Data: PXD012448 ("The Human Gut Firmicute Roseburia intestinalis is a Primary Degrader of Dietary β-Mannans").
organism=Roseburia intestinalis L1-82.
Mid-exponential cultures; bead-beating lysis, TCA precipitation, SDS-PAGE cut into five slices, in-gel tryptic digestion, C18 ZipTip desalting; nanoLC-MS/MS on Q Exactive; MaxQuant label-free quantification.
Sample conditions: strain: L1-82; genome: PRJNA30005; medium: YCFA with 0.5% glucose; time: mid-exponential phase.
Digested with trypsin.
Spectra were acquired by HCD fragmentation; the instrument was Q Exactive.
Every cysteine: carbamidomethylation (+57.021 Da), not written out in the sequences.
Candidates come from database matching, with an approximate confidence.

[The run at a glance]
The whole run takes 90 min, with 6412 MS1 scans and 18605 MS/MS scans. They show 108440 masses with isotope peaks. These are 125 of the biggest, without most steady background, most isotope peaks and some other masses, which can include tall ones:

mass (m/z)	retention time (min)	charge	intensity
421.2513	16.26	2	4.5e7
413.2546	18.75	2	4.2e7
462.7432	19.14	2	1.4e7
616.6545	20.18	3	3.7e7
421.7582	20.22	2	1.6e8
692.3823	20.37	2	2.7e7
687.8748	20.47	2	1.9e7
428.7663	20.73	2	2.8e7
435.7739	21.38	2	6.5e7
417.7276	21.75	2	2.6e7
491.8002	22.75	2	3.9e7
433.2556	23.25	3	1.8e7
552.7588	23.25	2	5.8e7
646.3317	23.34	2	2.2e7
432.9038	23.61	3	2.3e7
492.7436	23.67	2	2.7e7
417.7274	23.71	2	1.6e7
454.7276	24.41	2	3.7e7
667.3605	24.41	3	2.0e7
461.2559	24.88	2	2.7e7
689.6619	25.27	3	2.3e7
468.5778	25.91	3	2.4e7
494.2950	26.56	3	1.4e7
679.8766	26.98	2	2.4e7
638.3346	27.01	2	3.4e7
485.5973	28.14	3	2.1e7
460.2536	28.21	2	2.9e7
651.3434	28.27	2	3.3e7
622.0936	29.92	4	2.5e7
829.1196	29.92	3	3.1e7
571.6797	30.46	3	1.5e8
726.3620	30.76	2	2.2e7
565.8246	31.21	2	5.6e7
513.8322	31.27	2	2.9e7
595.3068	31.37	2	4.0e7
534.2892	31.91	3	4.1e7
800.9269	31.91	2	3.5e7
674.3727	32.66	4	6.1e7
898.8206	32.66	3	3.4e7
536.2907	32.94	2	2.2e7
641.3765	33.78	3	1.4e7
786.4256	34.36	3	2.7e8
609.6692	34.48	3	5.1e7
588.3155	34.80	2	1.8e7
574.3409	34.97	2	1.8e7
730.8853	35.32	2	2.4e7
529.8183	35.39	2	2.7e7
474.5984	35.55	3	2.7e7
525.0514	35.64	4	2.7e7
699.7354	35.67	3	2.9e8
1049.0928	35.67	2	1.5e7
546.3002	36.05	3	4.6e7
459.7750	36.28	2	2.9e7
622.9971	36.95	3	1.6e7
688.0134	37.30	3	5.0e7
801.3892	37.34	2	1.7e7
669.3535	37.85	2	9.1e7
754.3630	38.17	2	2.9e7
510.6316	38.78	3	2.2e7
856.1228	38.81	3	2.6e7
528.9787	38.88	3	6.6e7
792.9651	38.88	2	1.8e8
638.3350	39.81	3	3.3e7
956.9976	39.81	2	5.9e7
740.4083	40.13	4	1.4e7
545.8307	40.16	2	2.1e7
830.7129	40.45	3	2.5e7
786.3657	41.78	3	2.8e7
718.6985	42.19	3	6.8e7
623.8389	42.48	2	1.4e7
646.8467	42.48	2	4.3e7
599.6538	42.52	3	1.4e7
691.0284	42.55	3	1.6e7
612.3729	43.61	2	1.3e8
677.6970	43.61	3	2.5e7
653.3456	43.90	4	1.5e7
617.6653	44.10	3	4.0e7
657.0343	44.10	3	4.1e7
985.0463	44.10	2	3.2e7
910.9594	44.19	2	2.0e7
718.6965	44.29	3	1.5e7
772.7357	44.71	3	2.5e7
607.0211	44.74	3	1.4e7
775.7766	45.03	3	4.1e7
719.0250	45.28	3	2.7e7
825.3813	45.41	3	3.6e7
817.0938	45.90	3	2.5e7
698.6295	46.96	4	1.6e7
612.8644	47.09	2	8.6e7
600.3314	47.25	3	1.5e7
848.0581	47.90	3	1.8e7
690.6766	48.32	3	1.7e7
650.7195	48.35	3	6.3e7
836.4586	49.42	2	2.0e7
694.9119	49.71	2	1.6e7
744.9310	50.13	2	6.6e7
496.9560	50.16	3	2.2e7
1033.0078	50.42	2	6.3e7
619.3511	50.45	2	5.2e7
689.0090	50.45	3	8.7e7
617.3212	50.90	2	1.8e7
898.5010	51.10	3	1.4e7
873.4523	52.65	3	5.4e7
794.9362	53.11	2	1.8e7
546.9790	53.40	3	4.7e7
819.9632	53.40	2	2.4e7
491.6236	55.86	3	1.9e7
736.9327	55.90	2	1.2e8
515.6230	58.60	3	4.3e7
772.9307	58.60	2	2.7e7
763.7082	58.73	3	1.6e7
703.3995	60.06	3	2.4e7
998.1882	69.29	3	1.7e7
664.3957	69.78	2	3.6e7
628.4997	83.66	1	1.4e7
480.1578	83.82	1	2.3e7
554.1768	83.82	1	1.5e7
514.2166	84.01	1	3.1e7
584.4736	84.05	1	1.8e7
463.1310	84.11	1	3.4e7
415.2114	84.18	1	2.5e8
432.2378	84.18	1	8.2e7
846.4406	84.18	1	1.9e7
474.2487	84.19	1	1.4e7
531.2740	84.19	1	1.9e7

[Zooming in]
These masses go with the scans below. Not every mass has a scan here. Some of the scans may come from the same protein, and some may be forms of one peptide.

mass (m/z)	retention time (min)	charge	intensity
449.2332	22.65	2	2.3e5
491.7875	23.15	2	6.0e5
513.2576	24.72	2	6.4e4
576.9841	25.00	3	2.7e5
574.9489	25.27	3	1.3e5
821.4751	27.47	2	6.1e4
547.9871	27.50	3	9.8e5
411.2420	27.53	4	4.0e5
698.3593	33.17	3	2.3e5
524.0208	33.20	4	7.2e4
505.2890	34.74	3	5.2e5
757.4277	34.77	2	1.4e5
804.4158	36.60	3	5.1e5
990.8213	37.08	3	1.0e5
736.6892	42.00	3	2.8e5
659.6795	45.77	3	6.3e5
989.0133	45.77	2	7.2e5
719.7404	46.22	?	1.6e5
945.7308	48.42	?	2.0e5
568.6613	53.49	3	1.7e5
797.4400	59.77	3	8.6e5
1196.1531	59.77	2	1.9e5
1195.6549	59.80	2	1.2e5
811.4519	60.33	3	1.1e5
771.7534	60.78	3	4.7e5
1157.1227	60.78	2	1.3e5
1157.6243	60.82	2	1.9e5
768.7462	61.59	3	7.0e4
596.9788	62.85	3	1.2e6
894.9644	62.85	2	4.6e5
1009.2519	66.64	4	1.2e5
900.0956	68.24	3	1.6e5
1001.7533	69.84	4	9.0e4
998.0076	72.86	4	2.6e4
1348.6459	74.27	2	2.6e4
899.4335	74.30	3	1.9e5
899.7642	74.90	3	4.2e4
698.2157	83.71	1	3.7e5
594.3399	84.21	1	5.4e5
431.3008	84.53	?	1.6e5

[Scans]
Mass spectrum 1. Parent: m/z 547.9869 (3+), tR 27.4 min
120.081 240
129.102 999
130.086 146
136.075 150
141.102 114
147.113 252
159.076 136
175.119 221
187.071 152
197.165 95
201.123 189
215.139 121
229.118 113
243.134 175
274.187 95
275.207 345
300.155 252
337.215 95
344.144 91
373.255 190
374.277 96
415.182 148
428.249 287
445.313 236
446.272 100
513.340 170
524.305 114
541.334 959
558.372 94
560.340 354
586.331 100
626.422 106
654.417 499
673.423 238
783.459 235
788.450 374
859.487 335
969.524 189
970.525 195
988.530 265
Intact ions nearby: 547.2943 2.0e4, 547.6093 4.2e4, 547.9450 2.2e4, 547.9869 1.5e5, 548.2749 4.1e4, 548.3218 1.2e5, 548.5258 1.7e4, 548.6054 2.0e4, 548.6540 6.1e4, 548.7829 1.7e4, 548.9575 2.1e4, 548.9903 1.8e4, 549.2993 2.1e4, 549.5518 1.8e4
Leading candidate: KGELLIEADLDAVKK - 0.99
Protein: PTS system, glucose subfamily, IIA component (ptbA, C7GD79)
Peak identities:
129.10: y1-H2O+
541.33: b5+
654.42: b6+
788.45: y7+
560.34: y5+
275.21: y2+
859.49: y8+
428.25: b4+
988.53: y9+
300.16: internal GEL
147.11: y1+
673.42: y6+
445.31: y4+
783.46: b7+
970.53: y9-H2O+
969.52: b9+
201.12: internal DL-CO
243.13: internal EL
513.34: a5+
187.07: internal GE
415.18: internal ADLD
130.09: y1-NH3+
159.08: internal GE-CO
215.14: internal EL-CO
524.31: b5-NH3+
229.12: internal DL
626.42: a6+
374.28: y3+
337.22: y6++
344.14: internal DLD

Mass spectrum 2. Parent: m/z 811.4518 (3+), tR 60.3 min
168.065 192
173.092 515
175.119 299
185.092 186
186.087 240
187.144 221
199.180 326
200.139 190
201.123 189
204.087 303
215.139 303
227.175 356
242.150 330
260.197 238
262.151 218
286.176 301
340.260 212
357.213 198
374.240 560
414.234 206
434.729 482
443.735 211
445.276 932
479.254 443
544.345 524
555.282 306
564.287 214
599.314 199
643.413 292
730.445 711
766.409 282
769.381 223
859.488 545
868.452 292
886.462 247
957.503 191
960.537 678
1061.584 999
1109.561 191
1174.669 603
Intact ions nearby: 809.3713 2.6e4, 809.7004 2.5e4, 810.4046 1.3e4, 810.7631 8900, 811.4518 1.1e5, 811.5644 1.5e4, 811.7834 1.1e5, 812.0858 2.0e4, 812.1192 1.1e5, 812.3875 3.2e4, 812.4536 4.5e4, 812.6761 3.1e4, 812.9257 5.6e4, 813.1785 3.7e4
Leading candidate: TALQNATSVASTLLTTESVVANIK - 0.99
Protein: Chaperonin GroEL (groL, A0AAQ2Z755)
Peak identities:
1061.58: y10+
445.28: y4+
730.45: y7+
960.54: y9+
1174.67: y11+
374.24: y3+
859.49: y8+
544.35: y5+
173.09: b2+
227.18: internal LL
242.15: internal LQ
199.18: internal LL-CO
215.14: internal TL
286.18: b3+
868.45: b9-H2O+
643.41: y6+
886.46: b9+
186.09: internal NA
260.20: y2+
769.38: b8-H2O+
187.14: internal TL-CO
414.23: b4+
599.31: b6+
357.21: y3-NH3+
957.50: b10+

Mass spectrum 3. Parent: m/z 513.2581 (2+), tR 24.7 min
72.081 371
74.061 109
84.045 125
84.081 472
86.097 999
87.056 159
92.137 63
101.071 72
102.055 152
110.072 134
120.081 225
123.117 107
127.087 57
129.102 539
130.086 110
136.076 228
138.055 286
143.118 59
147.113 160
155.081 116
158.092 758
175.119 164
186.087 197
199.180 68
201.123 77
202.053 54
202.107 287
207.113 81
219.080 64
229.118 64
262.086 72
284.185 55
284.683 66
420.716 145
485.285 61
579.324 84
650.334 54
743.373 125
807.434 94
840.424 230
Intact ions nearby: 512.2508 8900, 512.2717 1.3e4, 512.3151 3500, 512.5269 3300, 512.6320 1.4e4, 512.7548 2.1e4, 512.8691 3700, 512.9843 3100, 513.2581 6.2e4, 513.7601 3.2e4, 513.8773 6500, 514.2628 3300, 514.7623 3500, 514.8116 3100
Leading candidate: AM(+15.99)LDGTVFR - 0.30
Protein: Isocitrate dehydrogenase [NADP] (ROSINTL182_09303, C7GH82), if the peptide is right
Peak identities:
86.10: imm L/I
158.09: y1-NH3+
72.08: imm V
120.08: imm F
175.12: y1+
155.08: b2-CH4SO+
74.06: imm T
807.43: y7+
579.32: y5+
219.08: b2+

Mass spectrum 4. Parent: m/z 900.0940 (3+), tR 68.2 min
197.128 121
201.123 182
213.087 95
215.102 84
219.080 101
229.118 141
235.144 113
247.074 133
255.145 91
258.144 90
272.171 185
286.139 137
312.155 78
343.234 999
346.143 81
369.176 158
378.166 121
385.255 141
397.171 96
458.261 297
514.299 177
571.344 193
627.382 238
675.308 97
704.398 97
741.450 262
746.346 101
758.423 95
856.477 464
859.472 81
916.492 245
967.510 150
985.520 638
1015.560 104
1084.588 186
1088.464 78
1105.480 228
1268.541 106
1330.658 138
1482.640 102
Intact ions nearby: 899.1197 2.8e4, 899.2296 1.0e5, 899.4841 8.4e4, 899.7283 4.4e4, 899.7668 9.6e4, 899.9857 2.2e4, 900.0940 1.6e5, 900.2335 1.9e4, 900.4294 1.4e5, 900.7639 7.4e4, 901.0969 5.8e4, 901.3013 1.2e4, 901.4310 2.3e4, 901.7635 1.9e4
Leading candidate: DGIGFNAATEEYVDMVEN(+0.98)GILDPVK as its M+1 isotope - 0.90
Protein: Chaperonin GroEL (groL, A0AAQ2Z755)
Peak identities:
343.23: y3+
985.52: y9+
856.48: y8+
458.26: y4+
741.45: y7+
1105.48: b11+
571.34: y5+
1084.59: y10+
201.12: internal VE-CO
967.51: y9-H2O+
229.12: internal VE
1330.66: y12+
286.14: b3+
247.07: internal DM
197.13: internal PV
378.17: internal YVD
1268.54: b12+
1482.64: b14+
746.35: b8+
219.08: internal DM-CO
675.31: b7+
213.09: internal DP
258.14: a3+
215.10: internal VD
346.14: internal VDM
312.16: internal DPV

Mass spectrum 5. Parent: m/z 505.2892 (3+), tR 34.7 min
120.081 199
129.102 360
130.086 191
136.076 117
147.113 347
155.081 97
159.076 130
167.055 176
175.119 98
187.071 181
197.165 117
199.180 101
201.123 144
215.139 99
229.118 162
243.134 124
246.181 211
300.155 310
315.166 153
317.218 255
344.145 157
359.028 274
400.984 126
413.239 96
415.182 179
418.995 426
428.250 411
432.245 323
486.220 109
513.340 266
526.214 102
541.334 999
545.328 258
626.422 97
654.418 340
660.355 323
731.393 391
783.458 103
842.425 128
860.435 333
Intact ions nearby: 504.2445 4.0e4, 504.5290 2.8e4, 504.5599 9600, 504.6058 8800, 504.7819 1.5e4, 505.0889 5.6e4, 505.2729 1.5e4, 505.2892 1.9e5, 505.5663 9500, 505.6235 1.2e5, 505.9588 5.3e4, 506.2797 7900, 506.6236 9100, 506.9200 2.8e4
Compared with scan 1, the neutral mass is about 128.09 Da lighter. Recurring here: scan 1's b4+, b5+, b6+, b7+ and y1+. Moved by the same mass: that scan's y3+ to 246.18 (y2+ here), y4+ to 317.22 (y3+ here), y5+ to 432.25 (y4+ here), y6+ to 545.33 (y5+ here), y7+ to 660.36 (y6+ here).
Leading candidate: KGELLIEADLDAVK - 0.99
Protein: PTS system, glucose subfamily, IIA component (ptbA, C7GD79)
Peak identities:
541.33: b5+
428.25: b4+
731.39: y7+
129.10: y1-H2O+
147.11: y1+
654.42: b6+
860.44: y8+
660.36: y6+
432.25: y4+
300.16: internal GEL
513.34: a5+
545.33: y5+
317.22: y3+
246.18: y2+
130.09: y1-NH3+
187.07: internal GE
415.18: internal ADLD
229.12: internal DL
344.15: internal DLD
315.17: b3+
201.12: internal DL-CO
159.08: internal GE-CO
842.43: y8-H2O+
243.13: internal EL
783.46: b7+
215.14: internal EL-CO
626.42: a6+
413.24: internal GELL

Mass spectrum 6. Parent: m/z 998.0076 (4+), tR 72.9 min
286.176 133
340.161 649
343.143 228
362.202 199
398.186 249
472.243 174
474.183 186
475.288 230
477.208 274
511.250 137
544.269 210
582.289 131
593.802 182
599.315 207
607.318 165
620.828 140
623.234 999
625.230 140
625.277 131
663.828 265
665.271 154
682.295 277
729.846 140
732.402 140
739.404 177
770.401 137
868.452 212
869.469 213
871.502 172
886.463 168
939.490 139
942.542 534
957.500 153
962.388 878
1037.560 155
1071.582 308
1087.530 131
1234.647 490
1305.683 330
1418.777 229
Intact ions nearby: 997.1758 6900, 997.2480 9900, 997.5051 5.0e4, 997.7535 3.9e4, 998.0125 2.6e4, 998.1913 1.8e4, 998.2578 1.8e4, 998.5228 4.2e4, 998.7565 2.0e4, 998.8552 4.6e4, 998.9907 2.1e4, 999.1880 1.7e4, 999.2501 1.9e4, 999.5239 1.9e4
Leading candidate: TALQNATSVASTLLTTESVVANIKEDVPAVPAGNPGMGMM as its M+3 isotope - 0.50 or TALQNATSVASTLLTTESVVAN(+0.98)IKEDVPAVPAGNPGMGMM as its M+2 isotope - 0.05
Deamidation and a 13C precursor both add about 1 Da.
Protein: Chaperonin GroEL (groL, A0AAQ2Z755), if the peptide is right
Peak identities for the first candidate:
623.23: y6+
962.39: y10+
340.16: internal PAGN
343.14: internal PGMG
868.45: b9-H2O+
599.32: b6+
474.18: internal PGMGM
472.24: internal KEDV
886.46: b9+
957.50: b10+
939.49: b10-H2O+
511.25: b5-NH3+
286.18: b3+
582.29: b6-NH3+

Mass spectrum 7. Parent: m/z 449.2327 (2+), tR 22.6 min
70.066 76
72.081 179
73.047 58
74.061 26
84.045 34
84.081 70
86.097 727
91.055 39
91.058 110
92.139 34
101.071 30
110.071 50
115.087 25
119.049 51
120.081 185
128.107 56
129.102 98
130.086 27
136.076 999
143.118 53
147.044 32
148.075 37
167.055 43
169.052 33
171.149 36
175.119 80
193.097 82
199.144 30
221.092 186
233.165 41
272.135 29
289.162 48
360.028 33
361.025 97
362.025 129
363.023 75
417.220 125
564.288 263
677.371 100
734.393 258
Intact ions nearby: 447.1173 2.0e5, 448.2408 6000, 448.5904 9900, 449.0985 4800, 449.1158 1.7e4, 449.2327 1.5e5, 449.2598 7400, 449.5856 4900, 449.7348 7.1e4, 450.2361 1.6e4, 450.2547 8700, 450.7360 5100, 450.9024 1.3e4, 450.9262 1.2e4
Leading candidate: YGLFQNR - 0.99
Protein: Thioredoxin (trxA, C7GC96)
Peak identities:
136.08: imm Y
86.10: imm L/I
564.29: y4+
734.39: y6+
221.09: b2+
120.08: imm F
417.22: y3+
677.37: y5+
193.10: a2+
175.12: y1+
289.16: y2+
84.05: imm Q-NH3
101.07: imm Q
272.14: y2-NH3+

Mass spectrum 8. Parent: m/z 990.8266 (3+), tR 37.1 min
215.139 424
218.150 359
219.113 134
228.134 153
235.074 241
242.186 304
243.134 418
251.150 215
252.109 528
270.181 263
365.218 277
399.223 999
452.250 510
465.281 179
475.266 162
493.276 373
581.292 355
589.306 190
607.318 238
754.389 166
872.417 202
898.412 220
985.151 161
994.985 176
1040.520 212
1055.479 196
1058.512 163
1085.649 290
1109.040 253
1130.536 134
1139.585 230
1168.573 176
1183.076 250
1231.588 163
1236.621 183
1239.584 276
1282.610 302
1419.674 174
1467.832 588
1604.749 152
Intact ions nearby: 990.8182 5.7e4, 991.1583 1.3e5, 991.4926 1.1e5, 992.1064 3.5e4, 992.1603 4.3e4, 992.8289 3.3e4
Leading candidate: ELIHNFTGAGVVQGQHNLCNSIESFAK - 0.99
Protein: Isocitrate dehydrogenase [NADP] (ROSINTL182_09303, C7GH82)
Peak identities:
252.11: internal HN
452.25: y4+
215.14: a2+
243.13: b2+
493.28: b4+
218.15: y2+
581.29: y5+
1282.61: y11+
365.22: y3+
1239.58: y23++
1109.04: y21++
607.32: b5+
1139.59: b11+
251.15: internal IH
1040.52: b10+
872.42: y24+++
1055.48: y9+
589.31: b5-H2O+
465.28: a4+
1168.57: y10+
1419.67: y12+
754.39: b6+
1058.51: y20++
475.27: b4-H2O+
985.15: prec-NH3+++
228.13: internal VQ
1604.75: y14+
219.11: internal FA
1130.54: b21-NH3++

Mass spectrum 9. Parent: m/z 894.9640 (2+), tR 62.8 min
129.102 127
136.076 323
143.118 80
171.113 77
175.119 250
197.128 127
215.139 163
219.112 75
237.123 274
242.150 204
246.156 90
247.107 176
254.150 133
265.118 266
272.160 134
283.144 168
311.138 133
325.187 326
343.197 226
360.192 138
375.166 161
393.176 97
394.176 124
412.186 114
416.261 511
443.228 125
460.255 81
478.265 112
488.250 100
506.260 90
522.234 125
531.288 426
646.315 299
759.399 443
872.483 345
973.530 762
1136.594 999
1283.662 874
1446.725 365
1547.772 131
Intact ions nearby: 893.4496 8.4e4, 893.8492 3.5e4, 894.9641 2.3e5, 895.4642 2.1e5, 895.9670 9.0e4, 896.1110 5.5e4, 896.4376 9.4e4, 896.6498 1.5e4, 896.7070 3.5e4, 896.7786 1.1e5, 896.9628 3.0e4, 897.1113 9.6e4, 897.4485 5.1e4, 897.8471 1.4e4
Leading candidate: AGITYFYTLIDDAVAR - 0.99
Protein: Isocitrate dehydrogenase [NADP] (ROSINTL182_09303, C7GH82)
Peak identities:
1136.59: y10+
1283.66: y11+
973.53: y9+
416.26: y4+
759.40: y7+
531.29: y5+
1446.73: y12+
872.48: y8+
325.19: b4-H2O+
136.08: imm Y
646.32: y6+
237.12: internal TY-CO
265.12: internal TY
175.12: y1+
343.20: b4+
242.15: b3+
247.11: internal TY-H2O
283.14: internal YF-CO
215.14: internal IT
272.16: internal GIT
254.15: internal GIT-H2O
311.14: internal YF
1547.77: y13+
197.13: internal IT-H2O
394.18: internal TYF-H2O
412.19: internal TYF
478.27: y9-H2O++
488.25: b5-H2O+
246.16: y2+
506.26: b5+
143.12: internal GI-CO
171.11: internal GI

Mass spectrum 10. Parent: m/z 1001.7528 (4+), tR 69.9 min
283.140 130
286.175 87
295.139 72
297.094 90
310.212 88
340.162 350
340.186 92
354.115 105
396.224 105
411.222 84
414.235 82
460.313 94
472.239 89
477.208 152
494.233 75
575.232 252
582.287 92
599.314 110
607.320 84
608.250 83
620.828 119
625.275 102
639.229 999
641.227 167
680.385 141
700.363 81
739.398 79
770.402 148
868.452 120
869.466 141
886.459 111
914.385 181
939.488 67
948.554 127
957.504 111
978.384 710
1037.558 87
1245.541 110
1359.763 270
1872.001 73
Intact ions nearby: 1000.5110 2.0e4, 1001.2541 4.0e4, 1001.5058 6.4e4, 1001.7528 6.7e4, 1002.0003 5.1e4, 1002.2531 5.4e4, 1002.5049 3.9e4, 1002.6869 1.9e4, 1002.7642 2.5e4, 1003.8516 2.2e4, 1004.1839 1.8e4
Leading candidate: TALQNATSVASTLLTTESVVANIKEDVPAVPAGNPGMGMM(+15.99) as its M+2 isotope - 0.40 or TALQNATSVASTLLTTESVVANIKEDVPAVPAGNPGMGM(+15.99)M as its M+2 isotope - 0.25 or TALQNATSVASTLLTTESVVAN(+0.98)IKEDVPAVPAGNPGMGM(+15.99)M as its M+1 isotope - 0.25
Protein: Chaperonin GroEL (groL, A0AAQ2Z755)
Peak identities for the first candidate:
639.23: y6+
978.38: y10+
340.16: internal PAGN
575.23: y6-CH4SO+
914.39: y10-CH4SO+
868.45: b9-H2O+
886.46: b9+
957.50: b10+
1245.54: y13+
599.31: b6+
354.12: y3+
396.22: b4-H2O+
582.29: b6-NH3+
297.09: y2+
472.24: internal KEDV
286.18: b3+
414.24: b4+
700.36: b7+
494.23: internal PAGNPG
939.49: b10-H2O+

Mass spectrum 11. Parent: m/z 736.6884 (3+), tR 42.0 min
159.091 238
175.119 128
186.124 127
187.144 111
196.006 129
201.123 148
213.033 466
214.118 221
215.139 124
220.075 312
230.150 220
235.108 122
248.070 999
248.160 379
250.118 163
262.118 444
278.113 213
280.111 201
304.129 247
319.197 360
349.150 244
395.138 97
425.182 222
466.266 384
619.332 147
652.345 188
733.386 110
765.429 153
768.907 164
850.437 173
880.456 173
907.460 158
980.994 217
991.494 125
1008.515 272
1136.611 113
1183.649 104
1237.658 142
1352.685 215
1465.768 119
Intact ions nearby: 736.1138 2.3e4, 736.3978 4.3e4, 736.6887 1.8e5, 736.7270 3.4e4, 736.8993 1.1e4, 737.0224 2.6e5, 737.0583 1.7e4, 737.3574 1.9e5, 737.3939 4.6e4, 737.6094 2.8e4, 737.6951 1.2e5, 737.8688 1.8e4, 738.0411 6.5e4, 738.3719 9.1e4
Leading candidate: SCFNYALDTKQDLWFATK - 0.99
Protein: Isocitrate dehydrogenase [NADP] (ROSINTL182_09303, C7GH82)
Peak identities:
248.07: b2+
262.12: internal FN
466.27: y4+
248.16: y2+
319.20: y3+
220.08: a2+
1008.52: y8+
349.15: internal NYA
159.09: imm W
425.18: internal FNY
230.15: y2-H2O+
980.99: y16++
1352.69: y11+
278.11: internal NY
652.35: y5+
880.46: y7+
850.44: y14++
768.91: y13++
250.12: internal NY-CO
907.46: y15++
765.43: y6+
619.33: y10++
1237.66: y10+
991.49: y8-NH3+
235.11: internal YA
1465.77: y12+
1136.61: y9+
733.39: y12++
395.14: b3+

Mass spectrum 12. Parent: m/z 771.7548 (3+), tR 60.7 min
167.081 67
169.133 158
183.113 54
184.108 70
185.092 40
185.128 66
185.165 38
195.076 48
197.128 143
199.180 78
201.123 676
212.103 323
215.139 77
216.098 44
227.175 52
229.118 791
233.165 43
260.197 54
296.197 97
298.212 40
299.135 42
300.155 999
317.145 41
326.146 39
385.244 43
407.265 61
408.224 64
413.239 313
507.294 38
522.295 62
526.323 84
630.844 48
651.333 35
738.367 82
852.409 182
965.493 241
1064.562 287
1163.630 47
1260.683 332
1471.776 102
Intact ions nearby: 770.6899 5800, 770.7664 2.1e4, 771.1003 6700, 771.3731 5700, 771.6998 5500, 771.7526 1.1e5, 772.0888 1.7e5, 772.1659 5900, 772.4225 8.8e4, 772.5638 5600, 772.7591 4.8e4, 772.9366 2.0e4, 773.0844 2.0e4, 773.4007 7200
Leading candidate: DLALITTNPNPVVLNSEDFIK - 0.99
Protein: Isocitrate dehydrogenase [NADP] (ROSINTL182_09303, C7GH82)
Peak identities:
300.16: b3+
229.12: b2+
201.12: a2+
1260.68: y11+
212.10: internal NP
413.24: b4+
1064.56: y9+
965.49: y8+
852.41: y7+
169.13: internal PV-CO
197.13: internal PV
1471.78: y13+
296.20: internal PVV
526.32: b5+
738.37: y6+
199.18: internal LI-CO
215.14: internal IT
184.11: internal NP-CO
185.13: internal LA
408.22: internal PNPV
522.30: y4+
407.27: y3+
260.20: y2+
227.18: internal LI
630.84: y11++
1163.63: y10+
216.10: internal TN
385.24: a4+
299.14: internal TTN-H2O
317.15: internal TTN
298.21: internal LAL
326.15: internal NPN
507.29: internal PNPVV
651.33: y5+

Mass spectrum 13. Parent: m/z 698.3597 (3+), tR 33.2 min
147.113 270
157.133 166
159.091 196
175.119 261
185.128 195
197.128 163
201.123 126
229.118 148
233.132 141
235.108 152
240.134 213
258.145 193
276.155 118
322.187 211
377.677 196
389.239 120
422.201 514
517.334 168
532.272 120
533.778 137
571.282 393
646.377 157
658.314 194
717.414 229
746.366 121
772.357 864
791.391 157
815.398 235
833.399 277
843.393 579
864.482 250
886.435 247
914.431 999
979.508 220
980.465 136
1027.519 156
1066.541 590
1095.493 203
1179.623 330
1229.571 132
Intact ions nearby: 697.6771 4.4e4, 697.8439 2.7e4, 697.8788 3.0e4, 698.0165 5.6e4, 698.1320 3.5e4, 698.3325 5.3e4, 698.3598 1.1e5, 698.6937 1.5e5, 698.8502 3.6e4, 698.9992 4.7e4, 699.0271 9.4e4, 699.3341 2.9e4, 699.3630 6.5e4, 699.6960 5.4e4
Leading candidate: RGELDSNAALSDFAEKLEK - 0.99
Protein: Isocitrate dehydrogenase [NADP] (ROSINTL182_09303, C7GH82)
Peak identities:
914.43: b9+
772.36: b7+
1066.54: y9+
843.39: b8+
422.20: b8++
571.28: b5+
1179.62: y10+
147.11: y1+
864.48: y7+
886.44: a9+
815.40: a8+
717.41: y6+
979.51: y8+
377.68: b7-H2O++
185.13: internal AL
658.31: b6+
258.15: y2-H2O+
517.33: y4+
157.13: internal AL-CO
646.38: y5+
1027.52: b10+
229.12: internal LD
533.78: y9++
1229.57: b12+
201.12: internal LS
389.24: y3+
276.16: y2+
Probably co-isolated: M(+15.99)RHLM(+15.99)SPLDFSVDELDR, charge 3, m/z 698.33; its peaks: y1+ 175.12, y4+ 532.27, y6+ 746.37, y7+ 833.40, y8+ 980.47, y9+ 1095.49

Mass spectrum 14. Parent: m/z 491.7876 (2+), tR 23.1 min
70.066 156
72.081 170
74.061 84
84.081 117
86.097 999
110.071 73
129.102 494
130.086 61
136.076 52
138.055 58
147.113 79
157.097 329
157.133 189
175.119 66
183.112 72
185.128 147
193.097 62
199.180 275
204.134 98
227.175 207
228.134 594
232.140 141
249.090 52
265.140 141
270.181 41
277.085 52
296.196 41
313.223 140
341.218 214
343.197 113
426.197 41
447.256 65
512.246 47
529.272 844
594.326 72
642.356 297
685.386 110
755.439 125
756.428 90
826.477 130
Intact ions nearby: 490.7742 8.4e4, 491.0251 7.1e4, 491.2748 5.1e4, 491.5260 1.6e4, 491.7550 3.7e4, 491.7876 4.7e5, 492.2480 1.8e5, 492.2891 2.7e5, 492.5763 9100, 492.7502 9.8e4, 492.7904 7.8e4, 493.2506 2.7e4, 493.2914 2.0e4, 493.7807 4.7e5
Leading candidate: GVAIIPAEGR - 0.99
Protein: PTS system, glucose subfamily, IIA component (ptbA, C7GD79)
Peak identities:
86.10: imm L/I
529.27: y5+
228.13: b3+
129.10: a2+
157.10: b2+
642.36: y6+
199.18: internal II-CO
341.22: b4+
227.18: internal II
157.13: internal AI-CO
72.08: imm V
70.07: imm P
185.13: internal AI
232.14: y2+
265.14: y5++
313.22: a4+
826.48: y8+
755.44: y7+
175.12: y1+
512.25: y5-NH3+

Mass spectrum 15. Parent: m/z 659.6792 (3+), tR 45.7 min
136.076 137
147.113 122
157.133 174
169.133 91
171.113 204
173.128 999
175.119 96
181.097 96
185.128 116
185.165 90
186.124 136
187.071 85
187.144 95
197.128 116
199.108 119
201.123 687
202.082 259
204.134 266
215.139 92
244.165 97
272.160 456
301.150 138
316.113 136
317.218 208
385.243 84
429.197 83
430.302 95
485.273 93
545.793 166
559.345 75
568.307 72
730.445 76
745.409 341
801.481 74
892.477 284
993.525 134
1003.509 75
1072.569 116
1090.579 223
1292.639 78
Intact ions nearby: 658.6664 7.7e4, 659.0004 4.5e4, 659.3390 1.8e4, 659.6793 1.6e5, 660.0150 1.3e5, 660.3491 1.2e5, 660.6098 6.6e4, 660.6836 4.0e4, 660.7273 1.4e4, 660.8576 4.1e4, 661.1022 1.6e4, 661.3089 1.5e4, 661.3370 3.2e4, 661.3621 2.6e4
Leading candidate: TVAISNVSDPTFGEEILGK - 0.99
Protein: PTS system, glucose subfamily, IIA component (ptbA, C7GD79)
Peak identities:
173.13: a2+
201.12: b2+
272.16: b3+
745.41: y7+
892.48: y8+
204.13: y2+
202.08: internal SN
1090.58: y10+
317.22: y3+
171.11: internal VA
157.13: internal AI-CO
545.79: y10++
301.15: internal SNV
316.11: internal GEE
186.12: y2-H2O+
993.53: y9+
147.11: y1+
199.11: internal PT
1072.57: y10-H2O+
185.13: internal AI
244.17: a3+
181.10: internal PT-H2O
430.30: y4+
187.07: internal GE
385.24: b4+
429.20: internal GEEI
1292.64: y12+
559.35: y5+
568.31: b6-H2O+

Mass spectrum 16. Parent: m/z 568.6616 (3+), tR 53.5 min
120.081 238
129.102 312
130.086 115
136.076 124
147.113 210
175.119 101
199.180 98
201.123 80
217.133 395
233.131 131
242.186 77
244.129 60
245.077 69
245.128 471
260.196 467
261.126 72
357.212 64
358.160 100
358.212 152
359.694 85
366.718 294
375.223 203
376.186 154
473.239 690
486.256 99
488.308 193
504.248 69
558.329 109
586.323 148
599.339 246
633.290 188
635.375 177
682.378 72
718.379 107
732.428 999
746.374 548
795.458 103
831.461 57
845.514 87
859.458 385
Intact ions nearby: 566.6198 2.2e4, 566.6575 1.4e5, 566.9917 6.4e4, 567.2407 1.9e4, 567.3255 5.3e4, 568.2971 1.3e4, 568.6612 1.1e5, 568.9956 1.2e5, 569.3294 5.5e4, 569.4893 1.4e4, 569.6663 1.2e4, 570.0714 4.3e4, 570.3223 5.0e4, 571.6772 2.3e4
Leading candidate: M(+15.99)IKDELLLPFIDLK - 0.99
Protein: Isocitrate dehydrogenase [NADP] (ROSINTL182_09303, C7GH82)
Peak identities:
732.43: y6+
473.24: internal PFID
746.37: b6+
245.13: internal PF
260.20: y2+
217.13: internal PF-CO
859.46: b7+
129.10: y1-H2O+
366.72: y6++
120.08: imm F
147.11: y1+
375.22: y3+
488.31: y4+
633.29: b5+
635.38: y5+
376.19: internal FID
358.21: internal LPF
586.32: internal PFIDL
233.13: a2+
130.09: y1-NH3+
718.38: a6+
795.46: b7-CH4SO+
358.16: internal DEL
486.26: internal IKDE
845.51: y7+
242.19: y2-H2O+
682.38: b6-CH4SO+
261.13: b2+
245.08: internal DE
504.25: b4+
357.21: y3-H2O+
244.13: internal KD
831.46: a7+

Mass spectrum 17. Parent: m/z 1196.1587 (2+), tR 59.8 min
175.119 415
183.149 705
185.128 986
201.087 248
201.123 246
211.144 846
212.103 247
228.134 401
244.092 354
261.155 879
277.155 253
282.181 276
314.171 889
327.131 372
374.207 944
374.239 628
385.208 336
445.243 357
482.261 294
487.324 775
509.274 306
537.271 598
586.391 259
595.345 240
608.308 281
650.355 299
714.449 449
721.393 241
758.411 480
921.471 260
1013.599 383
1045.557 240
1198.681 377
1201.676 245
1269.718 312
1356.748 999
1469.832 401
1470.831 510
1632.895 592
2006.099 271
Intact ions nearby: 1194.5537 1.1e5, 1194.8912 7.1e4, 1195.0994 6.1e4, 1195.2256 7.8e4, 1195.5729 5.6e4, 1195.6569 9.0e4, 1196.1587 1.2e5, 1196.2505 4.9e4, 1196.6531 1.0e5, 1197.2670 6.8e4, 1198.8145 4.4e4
Leading candidate: ALEAPLYYISANAGLEGAVIINK as its M+1 isotope - 0.99
Protein: Chaperonin GroEL (groL, A0AAQ2Z755)
Peak identities:
1356.75: y14+
185.13: b2+
374.21: internal PLY
314.17: b3+
261.16: y2+
211.14: internal PL
487.32: y4+
183.15: internal PL-CO
374.24: y3+
537.27: internal PLYY
1632.90: y16+
1470.83: y15+ iso1
758.41: b7+
714.45: y7+
1469.83: y15+
228.13: internal IN
1013.60: y10+
1198.68: y12+
327.13: internal YY
445.24: internal APLY
385.21: b4+
1269.72: y13+
650.36: internal PLYYI
482.26: b5+
282.18: internal APL
2006.10: y19+
921.47: b8+
586.39: y5+
277.16: internal LY
201.09: internal EA
201.12: internal IS
595.35: b6+

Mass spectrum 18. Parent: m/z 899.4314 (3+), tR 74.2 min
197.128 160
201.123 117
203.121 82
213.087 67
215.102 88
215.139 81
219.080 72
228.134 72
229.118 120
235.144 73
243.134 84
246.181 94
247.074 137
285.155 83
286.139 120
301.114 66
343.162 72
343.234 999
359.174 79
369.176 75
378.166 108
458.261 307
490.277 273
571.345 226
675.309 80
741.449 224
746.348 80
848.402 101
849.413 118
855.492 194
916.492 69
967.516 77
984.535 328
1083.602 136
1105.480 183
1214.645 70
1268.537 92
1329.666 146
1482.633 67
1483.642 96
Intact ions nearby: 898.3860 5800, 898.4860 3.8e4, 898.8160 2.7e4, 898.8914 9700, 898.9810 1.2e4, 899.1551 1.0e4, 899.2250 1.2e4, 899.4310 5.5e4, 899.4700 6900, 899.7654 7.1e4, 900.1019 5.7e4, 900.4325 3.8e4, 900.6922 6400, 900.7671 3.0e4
Leading candidate: DGIGFNAATEEYVDMVENGILDPVK - 0.99
Protein: Chaperonin GroEL (groL, A0AAQ2Z755)
Peak identities:
343.23: y3+
984.54: y9+
458.26: y4+
571.35: y5+
741.45: y7+
855.49: y8+
1105.48: b11+
197.13: internal PV
1329.67: y12+
247.07: internal DM
1083.60: y10+
286.14: b3+
229.12: internal VE
201.12: internal VE-CO
378.17: internal YVD
1483.64: b14+ iso1
246.18: y2+
1268.54: b12+
215.10: internal VD
285.16: internal NGI
746.35: b8+
675.31: b7+
967.52: y9-NH3+
343.16: b4+
219.08: internal DM-CO
228.13: internal GIG
1214.65: y11+
1482.63: b14+
213.09: internal DP
301.11: internal ENG

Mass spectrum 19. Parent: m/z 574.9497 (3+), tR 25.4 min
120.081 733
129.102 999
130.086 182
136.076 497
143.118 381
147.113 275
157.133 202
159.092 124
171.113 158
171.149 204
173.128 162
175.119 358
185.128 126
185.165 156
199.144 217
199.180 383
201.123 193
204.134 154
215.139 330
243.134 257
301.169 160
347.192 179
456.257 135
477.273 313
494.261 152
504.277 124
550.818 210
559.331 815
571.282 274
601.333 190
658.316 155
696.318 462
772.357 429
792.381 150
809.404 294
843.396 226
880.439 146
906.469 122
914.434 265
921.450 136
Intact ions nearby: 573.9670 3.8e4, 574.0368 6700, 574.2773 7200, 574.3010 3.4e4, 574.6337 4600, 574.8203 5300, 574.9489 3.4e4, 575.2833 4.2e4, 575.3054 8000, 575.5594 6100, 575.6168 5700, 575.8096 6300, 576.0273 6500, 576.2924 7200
Compared with scan 13, this peptide measures about 370.23 Da lighter. The peaks in common include that scan's b5+, b6+, b7+, b8+, b9+ and y1+. Shifted by that mass: scan 13's y6+ to 347.19 (y3+ here), y7+ to 494.26 (y4+ here), y9+ to 696.32 (y6+ here), y10+ to 809.40 (y7+ here).
Leading candidate: RGELDSNAALSDFAEK - 0.99
Protein: Isocitrate dehydrogenase [NADP] (ROSINTL182_09303, C7GH82)
Peak identities:
129.10: y1-H2O+
120.08: imm F
696.32: y6+
772.36: b7+
809.40: y7+
147.11: y1+
571.28: b5+
914.43: b9+
843.40: b8+
130.09: y1-NH3+
347.19: y3+
658.32: b6+
494.26: y4+
792.38: y7-NH3+
880.44: y8+
456.26: b4+

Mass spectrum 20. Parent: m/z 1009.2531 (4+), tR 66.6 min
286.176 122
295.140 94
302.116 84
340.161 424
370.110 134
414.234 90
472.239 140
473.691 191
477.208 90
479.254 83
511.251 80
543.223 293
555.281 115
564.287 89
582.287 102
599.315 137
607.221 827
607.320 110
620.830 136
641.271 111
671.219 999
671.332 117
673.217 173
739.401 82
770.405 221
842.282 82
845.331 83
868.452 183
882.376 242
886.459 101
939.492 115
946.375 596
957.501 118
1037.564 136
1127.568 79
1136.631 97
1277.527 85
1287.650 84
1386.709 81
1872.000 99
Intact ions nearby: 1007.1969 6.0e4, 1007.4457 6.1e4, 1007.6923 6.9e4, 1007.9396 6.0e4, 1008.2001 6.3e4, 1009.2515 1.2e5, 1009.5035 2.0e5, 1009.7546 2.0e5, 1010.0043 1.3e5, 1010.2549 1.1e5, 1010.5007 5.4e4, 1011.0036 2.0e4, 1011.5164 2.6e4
Leading candidate: TALQNATSVASTLLTTESVVANIKEDVPAVPAGNPGM(+15.99)GM(+31.99)M - 0.20 or TALQNATSVASTLLTTESVVANIKEDVPAVPAGNPGM(+15.99)GMM(+31.99) - 0.20
The doubt is over which residue is modified.
Protein: Chaperonin GroEL (groL, A0AAQ2Z755), if the peptide is right
Peak identities for the first candidate:
671.22: y6+
607.22: y6-CH4SO+
946.38: y10-CH4SO+
340.16: internal PAGN
868.45: b9-H2O+
472.24: internal KEDV
599.32: b6+
370.11: y3+
286.18: b3+
957.50: b10+
939.49: b10-H2O+
582.29: b6-NH3+
886.46: b9+
414.23: b4+
1277.53: y13+
302.12: internal PGM(+15.99)
842.28: y8+
511.25: b5-NH3+
1127.57: b12-H2O+

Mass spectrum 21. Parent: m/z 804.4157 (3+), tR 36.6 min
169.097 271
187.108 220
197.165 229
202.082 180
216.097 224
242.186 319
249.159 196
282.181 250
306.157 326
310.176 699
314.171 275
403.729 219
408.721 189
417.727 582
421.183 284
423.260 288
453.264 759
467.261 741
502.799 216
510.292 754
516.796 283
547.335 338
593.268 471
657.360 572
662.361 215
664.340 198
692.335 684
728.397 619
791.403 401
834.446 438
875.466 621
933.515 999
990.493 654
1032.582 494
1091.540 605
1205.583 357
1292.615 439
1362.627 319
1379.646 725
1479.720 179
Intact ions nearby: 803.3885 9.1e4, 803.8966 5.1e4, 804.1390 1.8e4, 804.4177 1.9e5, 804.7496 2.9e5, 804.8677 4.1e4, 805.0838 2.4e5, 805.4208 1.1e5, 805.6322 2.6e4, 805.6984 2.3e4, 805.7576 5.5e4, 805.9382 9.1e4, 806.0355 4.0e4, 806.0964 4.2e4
Leading candidate: unidentified

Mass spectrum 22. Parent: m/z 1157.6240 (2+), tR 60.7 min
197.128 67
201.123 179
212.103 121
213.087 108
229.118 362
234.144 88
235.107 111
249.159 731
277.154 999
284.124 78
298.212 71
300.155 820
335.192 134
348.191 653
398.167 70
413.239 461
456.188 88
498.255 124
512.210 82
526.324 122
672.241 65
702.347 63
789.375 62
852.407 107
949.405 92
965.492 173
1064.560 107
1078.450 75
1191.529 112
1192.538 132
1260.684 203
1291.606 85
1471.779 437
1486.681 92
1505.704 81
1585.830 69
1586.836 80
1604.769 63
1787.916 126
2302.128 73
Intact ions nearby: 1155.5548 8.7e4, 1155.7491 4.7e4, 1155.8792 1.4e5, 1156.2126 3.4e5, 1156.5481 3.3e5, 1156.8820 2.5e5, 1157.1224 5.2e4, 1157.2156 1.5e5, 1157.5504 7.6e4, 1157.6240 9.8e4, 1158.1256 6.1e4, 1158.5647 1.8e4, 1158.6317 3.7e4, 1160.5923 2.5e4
Leading candidate: DLALITTNPNPVVLNSEDFIK as its M+1 isotope - 0.99
Protein: Isocitrate dehydrogenase [NADP] (ROSINTL182_09303, C7GH82)
Peak identities:
300.16: b3+
413.24: b4+
1471.78: y13+
229.12: b2+
1260.68: y11+
201.12: a2+
965.49: y8+
1787.92: y16+
526.32: b5+
212.10: internal NP
852.41: y7+
1064.56: y9+
1586.84: y14+ iso1
298.21: internal LAL
1585.83: y14+
197.13: internal PV

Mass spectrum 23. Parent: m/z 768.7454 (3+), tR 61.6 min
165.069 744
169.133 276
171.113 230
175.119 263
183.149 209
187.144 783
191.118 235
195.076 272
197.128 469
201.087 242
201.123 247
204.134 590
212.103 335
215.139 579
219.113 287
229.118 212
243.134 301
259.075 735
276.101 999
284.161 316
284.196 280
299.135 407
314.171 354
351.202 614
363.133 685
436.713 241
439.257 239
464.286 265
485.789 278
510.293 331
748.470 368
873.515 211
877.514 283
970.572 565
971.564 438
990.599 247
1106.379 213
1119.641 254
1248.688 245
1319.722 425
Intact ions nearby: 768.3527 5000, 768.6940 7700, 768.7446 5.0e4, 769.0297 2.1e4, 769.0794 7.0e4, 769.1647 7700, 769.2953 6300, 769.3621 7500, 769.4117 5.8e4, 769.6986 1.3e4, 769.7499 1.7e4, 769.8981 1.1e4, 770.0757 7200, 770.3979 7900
Leading candidate: M(+15.99)QSPVIEALAEELEGKVIFGK - 0.99
Protein: Thioredoxin (trxA, C7GC96)
Peak identities:
276.10: b2+
259.08: b2-NH3+
363.13: b3+
351.20: y3+
204.13: y2+
215.14: internal IE-CO
197.13: internal PV
1319.72: y12+
299.14: b3-CH4SO+
748.47: y7+
314.17: internal IEA
212.10: b2-CH4SO+
510.29: internal PVIEA
284.16: internal SPV
243.13: internal IE
877.51: y8+
169.13: internal PV-CO
464.29: y4+
1119.64: y10+
990.60: y9+
1248.69: y11+
201.09: internal EA
439.26: y8++

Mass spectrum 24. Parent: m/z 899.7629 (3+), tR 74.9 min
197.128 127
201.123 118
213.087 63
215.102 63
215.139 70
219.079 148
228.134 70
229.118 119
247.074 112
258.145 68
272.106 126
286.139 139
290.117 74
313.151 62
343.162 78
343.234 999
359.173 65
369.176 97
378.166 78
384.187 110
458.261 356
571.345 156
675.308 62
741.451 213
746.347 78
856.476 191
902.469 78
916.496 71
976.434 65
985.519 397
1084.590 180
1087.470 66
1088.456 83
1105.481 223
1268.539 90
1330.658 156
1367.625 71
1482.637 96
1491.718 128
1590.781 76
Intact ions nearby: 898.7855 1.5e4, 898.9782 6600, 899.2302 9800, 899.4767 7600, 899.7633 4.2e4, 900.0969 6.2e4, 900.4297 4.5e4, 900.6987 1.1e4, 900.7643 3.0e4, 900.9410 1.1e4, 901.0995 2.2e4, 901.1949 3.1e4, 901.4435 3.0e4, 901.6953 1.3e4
Relative to scan 18, this peptide measures about 0.99 Da heavier. Shared peaks include scan 18's b8+, b11+, b12+, b14+, y3+, y4+, y5+ and y7+. Shifted by that mass: that scan's y8+ to 856.48, y9+ to 985.52, y10+ to 1084.59, y12+ to 1330.66.
Leading candidate: DGIGFNAATEEYVDMVEN(+0.98)GILDPVK - 0.99
Protein: Chaperonin GroEL (groL, A0AAQ2Z755)
Peak identities:
343.23: y3+
985.52: y9+
458.26: y4+
1105.48: b11+
741.45: y7+
856.48: y8+
1084.59: y10+
571.35: y5+
1330.66: y12+
219.08: internal DM-CO
286.14: b3+
197.13: internal PV
229.12: internal VE
201.12: internal VE-CO
247.07: internal DM
1482.64: b14+
1268.54: b12+
1088.46: b11-NH3+
378.17: internal YVD
343.16: b4+
746.35: b8+
1367.63: b13+
228.13: internal GIG
258.15: a3+
1087.47: b11-H2O+
976.43: b10+
213.09: internal DP
215.10: internal VD
675.31: b7+

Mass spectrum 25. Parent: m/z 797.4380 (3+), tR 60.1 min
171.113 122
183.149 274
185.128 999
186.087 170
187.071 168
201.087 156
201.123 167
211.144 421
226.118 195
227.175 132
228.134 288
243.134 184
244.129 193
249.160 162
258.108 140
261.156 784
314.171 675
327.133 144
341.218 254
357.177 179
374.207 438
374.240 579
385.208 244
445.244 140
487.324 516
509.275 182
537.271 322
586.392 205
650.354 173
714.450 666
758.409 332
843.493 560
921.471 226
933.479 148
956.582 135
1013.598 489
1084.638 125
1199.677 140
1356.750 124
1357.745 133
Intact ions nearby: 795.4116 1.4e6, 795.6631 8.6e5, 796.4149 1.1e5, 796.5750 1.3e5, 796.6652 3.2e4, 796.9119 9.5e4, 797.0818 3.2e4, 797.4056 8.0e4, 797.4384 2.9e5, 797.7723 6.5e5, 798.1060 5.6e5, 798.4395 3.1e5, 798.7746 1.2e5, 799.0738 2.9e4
Leading candidate: ALEAPLYYISANAGLEGAVIINK - 0.99
Protein: Chaperonin GroEL (groL, A0AAQ2Z755)
Peak identities:
185.13: b2+
261.16: y2+
314.17: b3+
714.45: y7+
374.24: y3+
843.49: y8+
487.32: y4+
1013.60: y10+
374.21: internal PLY
211.14: internal PL
758.41: b7+
537.27: internal PLYY
228.13: internal IN
183.15: internal PL-CO
341.22: internal IIN
385.21: b4+
921.47: b8+
586.39: y5+
244.13: y2-NH3+
243.13: internal LE
357.18: internal GLEG
650.35: internal PLYYI
186.09: internal AN
187.07: internal EG
201.12: internal IS
201.09: internal EA
327.13: internal YY
445.24: internal APLY
258.11: internal EGA
956.58: y9+
1357.75: y14+ iso1
227.18: internal II
1084.64: y11+
1356.75: y14+
171.11: internal GL

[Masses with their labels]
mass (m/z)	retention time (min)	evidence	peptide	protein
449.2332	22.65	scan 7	YGLFQNR	trxA
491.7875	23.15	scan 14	GVAIIPAEGR	ptbA
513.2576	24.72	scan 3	AM(+15.99)LDGTVFR (only a guess)	Isocitrate dehydrogenase [NADP] (C7GH82), if the peptide is right
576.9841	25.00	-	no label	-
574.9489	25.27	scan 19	RGELDSNAALSDFAEK	Isocitrate dehydrogenase [NADP] (C7GH82)
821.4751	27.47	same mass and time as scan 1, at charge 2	KGELLIEADLDAVKK	ptbA
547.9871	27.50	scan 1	KGELLIEADLDAVKK	ptbA
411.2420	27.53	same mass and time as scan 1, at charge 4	KGELLIEADLDAVKK	ptbA
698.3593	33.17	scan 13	RGELDSNAALSDFAEKLEK	Isocitrate dehydrogenase [NADP] (C7GH82)
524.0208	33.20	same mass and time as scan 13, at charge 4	RGELDSNAALSDFAEKLEK	Isocitrate dehydrogenase [NADP] (C7GH82)
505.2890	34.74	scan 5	KGELLIEADLDAVK	ptbA
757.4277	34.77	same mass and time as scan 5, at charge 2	KGELLIEADLDAVK	ptbA
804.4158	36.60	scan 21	no label	-
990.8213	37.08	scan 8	ELIHNFTGAGVVQGQHNLCNSIESFAK	Isocitrate dehydrogenase [NADP] (C7GH82)
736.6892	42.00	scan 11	SCFNYALDTKQDLWFATK	Isocitrate dehydrogenase [NADP] (C7GH82)
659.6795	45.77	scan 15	TVAISNVSDPTFGEEILGK	ptbA
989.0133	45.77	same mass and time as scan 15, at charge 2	TVAISNVSDPTFGEEILGK	ptbA
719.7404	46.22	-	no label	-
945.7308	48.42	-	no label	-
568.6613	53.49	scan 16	M(+15.99)IKDELLLPFIDLK	Isocitrate dehydrogenase [NADP] (C7GH82)
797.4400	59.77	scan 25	ALEAPLYYISANAGLEGAVIINK	groL
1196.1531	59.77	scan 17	ALEAPLYYISANAGLEGAVIINK as its M+1 isotope	groL
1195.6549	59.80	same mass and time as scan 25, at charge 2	ALEAPLYYISANAGLEGAVIINK	groL
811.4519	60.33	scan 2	TALQNATSVASTLLTTESVVANIK	groL
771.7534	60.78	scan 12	DLALITTNPNPVVLNSEDFIK	Isocitrate dehydrogenase [NADP] (C7GH82)
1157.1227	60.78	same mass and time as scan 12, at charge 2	DLALITTNPNPVVLNSEDFIK	Isocitrate dehydrogenase [NADP] (C7GH82)
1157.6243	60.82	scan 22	DLALITTNPNPVVLNSEDFIK as its M+1 isotope	Isocitrate dehydrogenase [NADP] (C7GH82)
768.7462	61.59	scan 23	M(+15.99)QSPVIEALAEELEGKVIFGK	trxA
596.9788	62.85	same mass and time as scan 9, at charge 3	AGITYFYTLIDDAVAR	Isocitrate dehydrogenase [NADP] (C7GH82)
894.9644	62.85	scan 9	AGITYFYTLIDDAVAR	Isocitrate dehydrogenase [NADP] (C7GH82)
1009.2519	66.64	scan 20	TALQNATSVASTLLTTESVVANIKEDVPAVPAGNPGM(+15.99)GM(+31.99)M (only a guess)	groL, if the peptide is right
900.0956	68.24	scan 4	DGIGFNAATEEYVDMVEN(+0.98)GILDPVK as its M+1 isotope	groL
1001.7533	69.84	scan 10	TALQNATSVASTLLTTESVVANIKEDVPAVPAGNPGMGMM(+15.99) as its M+2 isotope (modification uncertain)	groL
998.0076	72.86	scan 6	TALQNATSVASTLLTTESVVANIKEDVPAVPAGNPGMGMM as its M+3 isotope (uncertain)	groL, if the peptide is right
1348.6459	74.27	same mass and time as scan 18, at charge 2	DGIGFNAATEEYVDMVENGILDPVK	groL
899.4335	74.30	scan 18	DGIGFNAATEEYVDMVENGILDPVK	groL
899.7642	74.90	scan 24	DGIGFNAATEEYVDMVEN(+0.98)GILDPVK	groL
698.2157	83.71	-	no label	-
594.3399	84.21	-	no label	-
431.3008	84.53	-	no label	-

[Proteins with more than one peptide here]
- Scans 1, 5, 14 and 15: 4 peptides of PTS system, glucose subfamily, IIA component (ptbA, C7GD79). These scans cover residues 39-67 and 124-138 of its 177 residues.
- Scans 2, 4, 10, 17, 18, 24 and 25: 4 peptides of Chaperonin GroEL (groL, A0AAQ2Z755). These scans cover residues 445-467, 473-497 and 501-540 of its 540 residues. Scans 6 and 20 may belong here too.
- Scans 7 and 23: 2 peptides of Thioredoxin (trxA, C7GC96). These scans cover residues 36-56 and 82-88 of its 108 residues.
- Scans 8, 9, 11, 12, 13, 16, 19 and 22: 7 peptides of Isocitrate dehydrogenase [NADP] (ROSINTL182_09303, C7GH82). These scans cover residues 37-50, 178-222, 252-267, 352-370 and 384-404 of its 415 residues. Scan 3 may belong here too.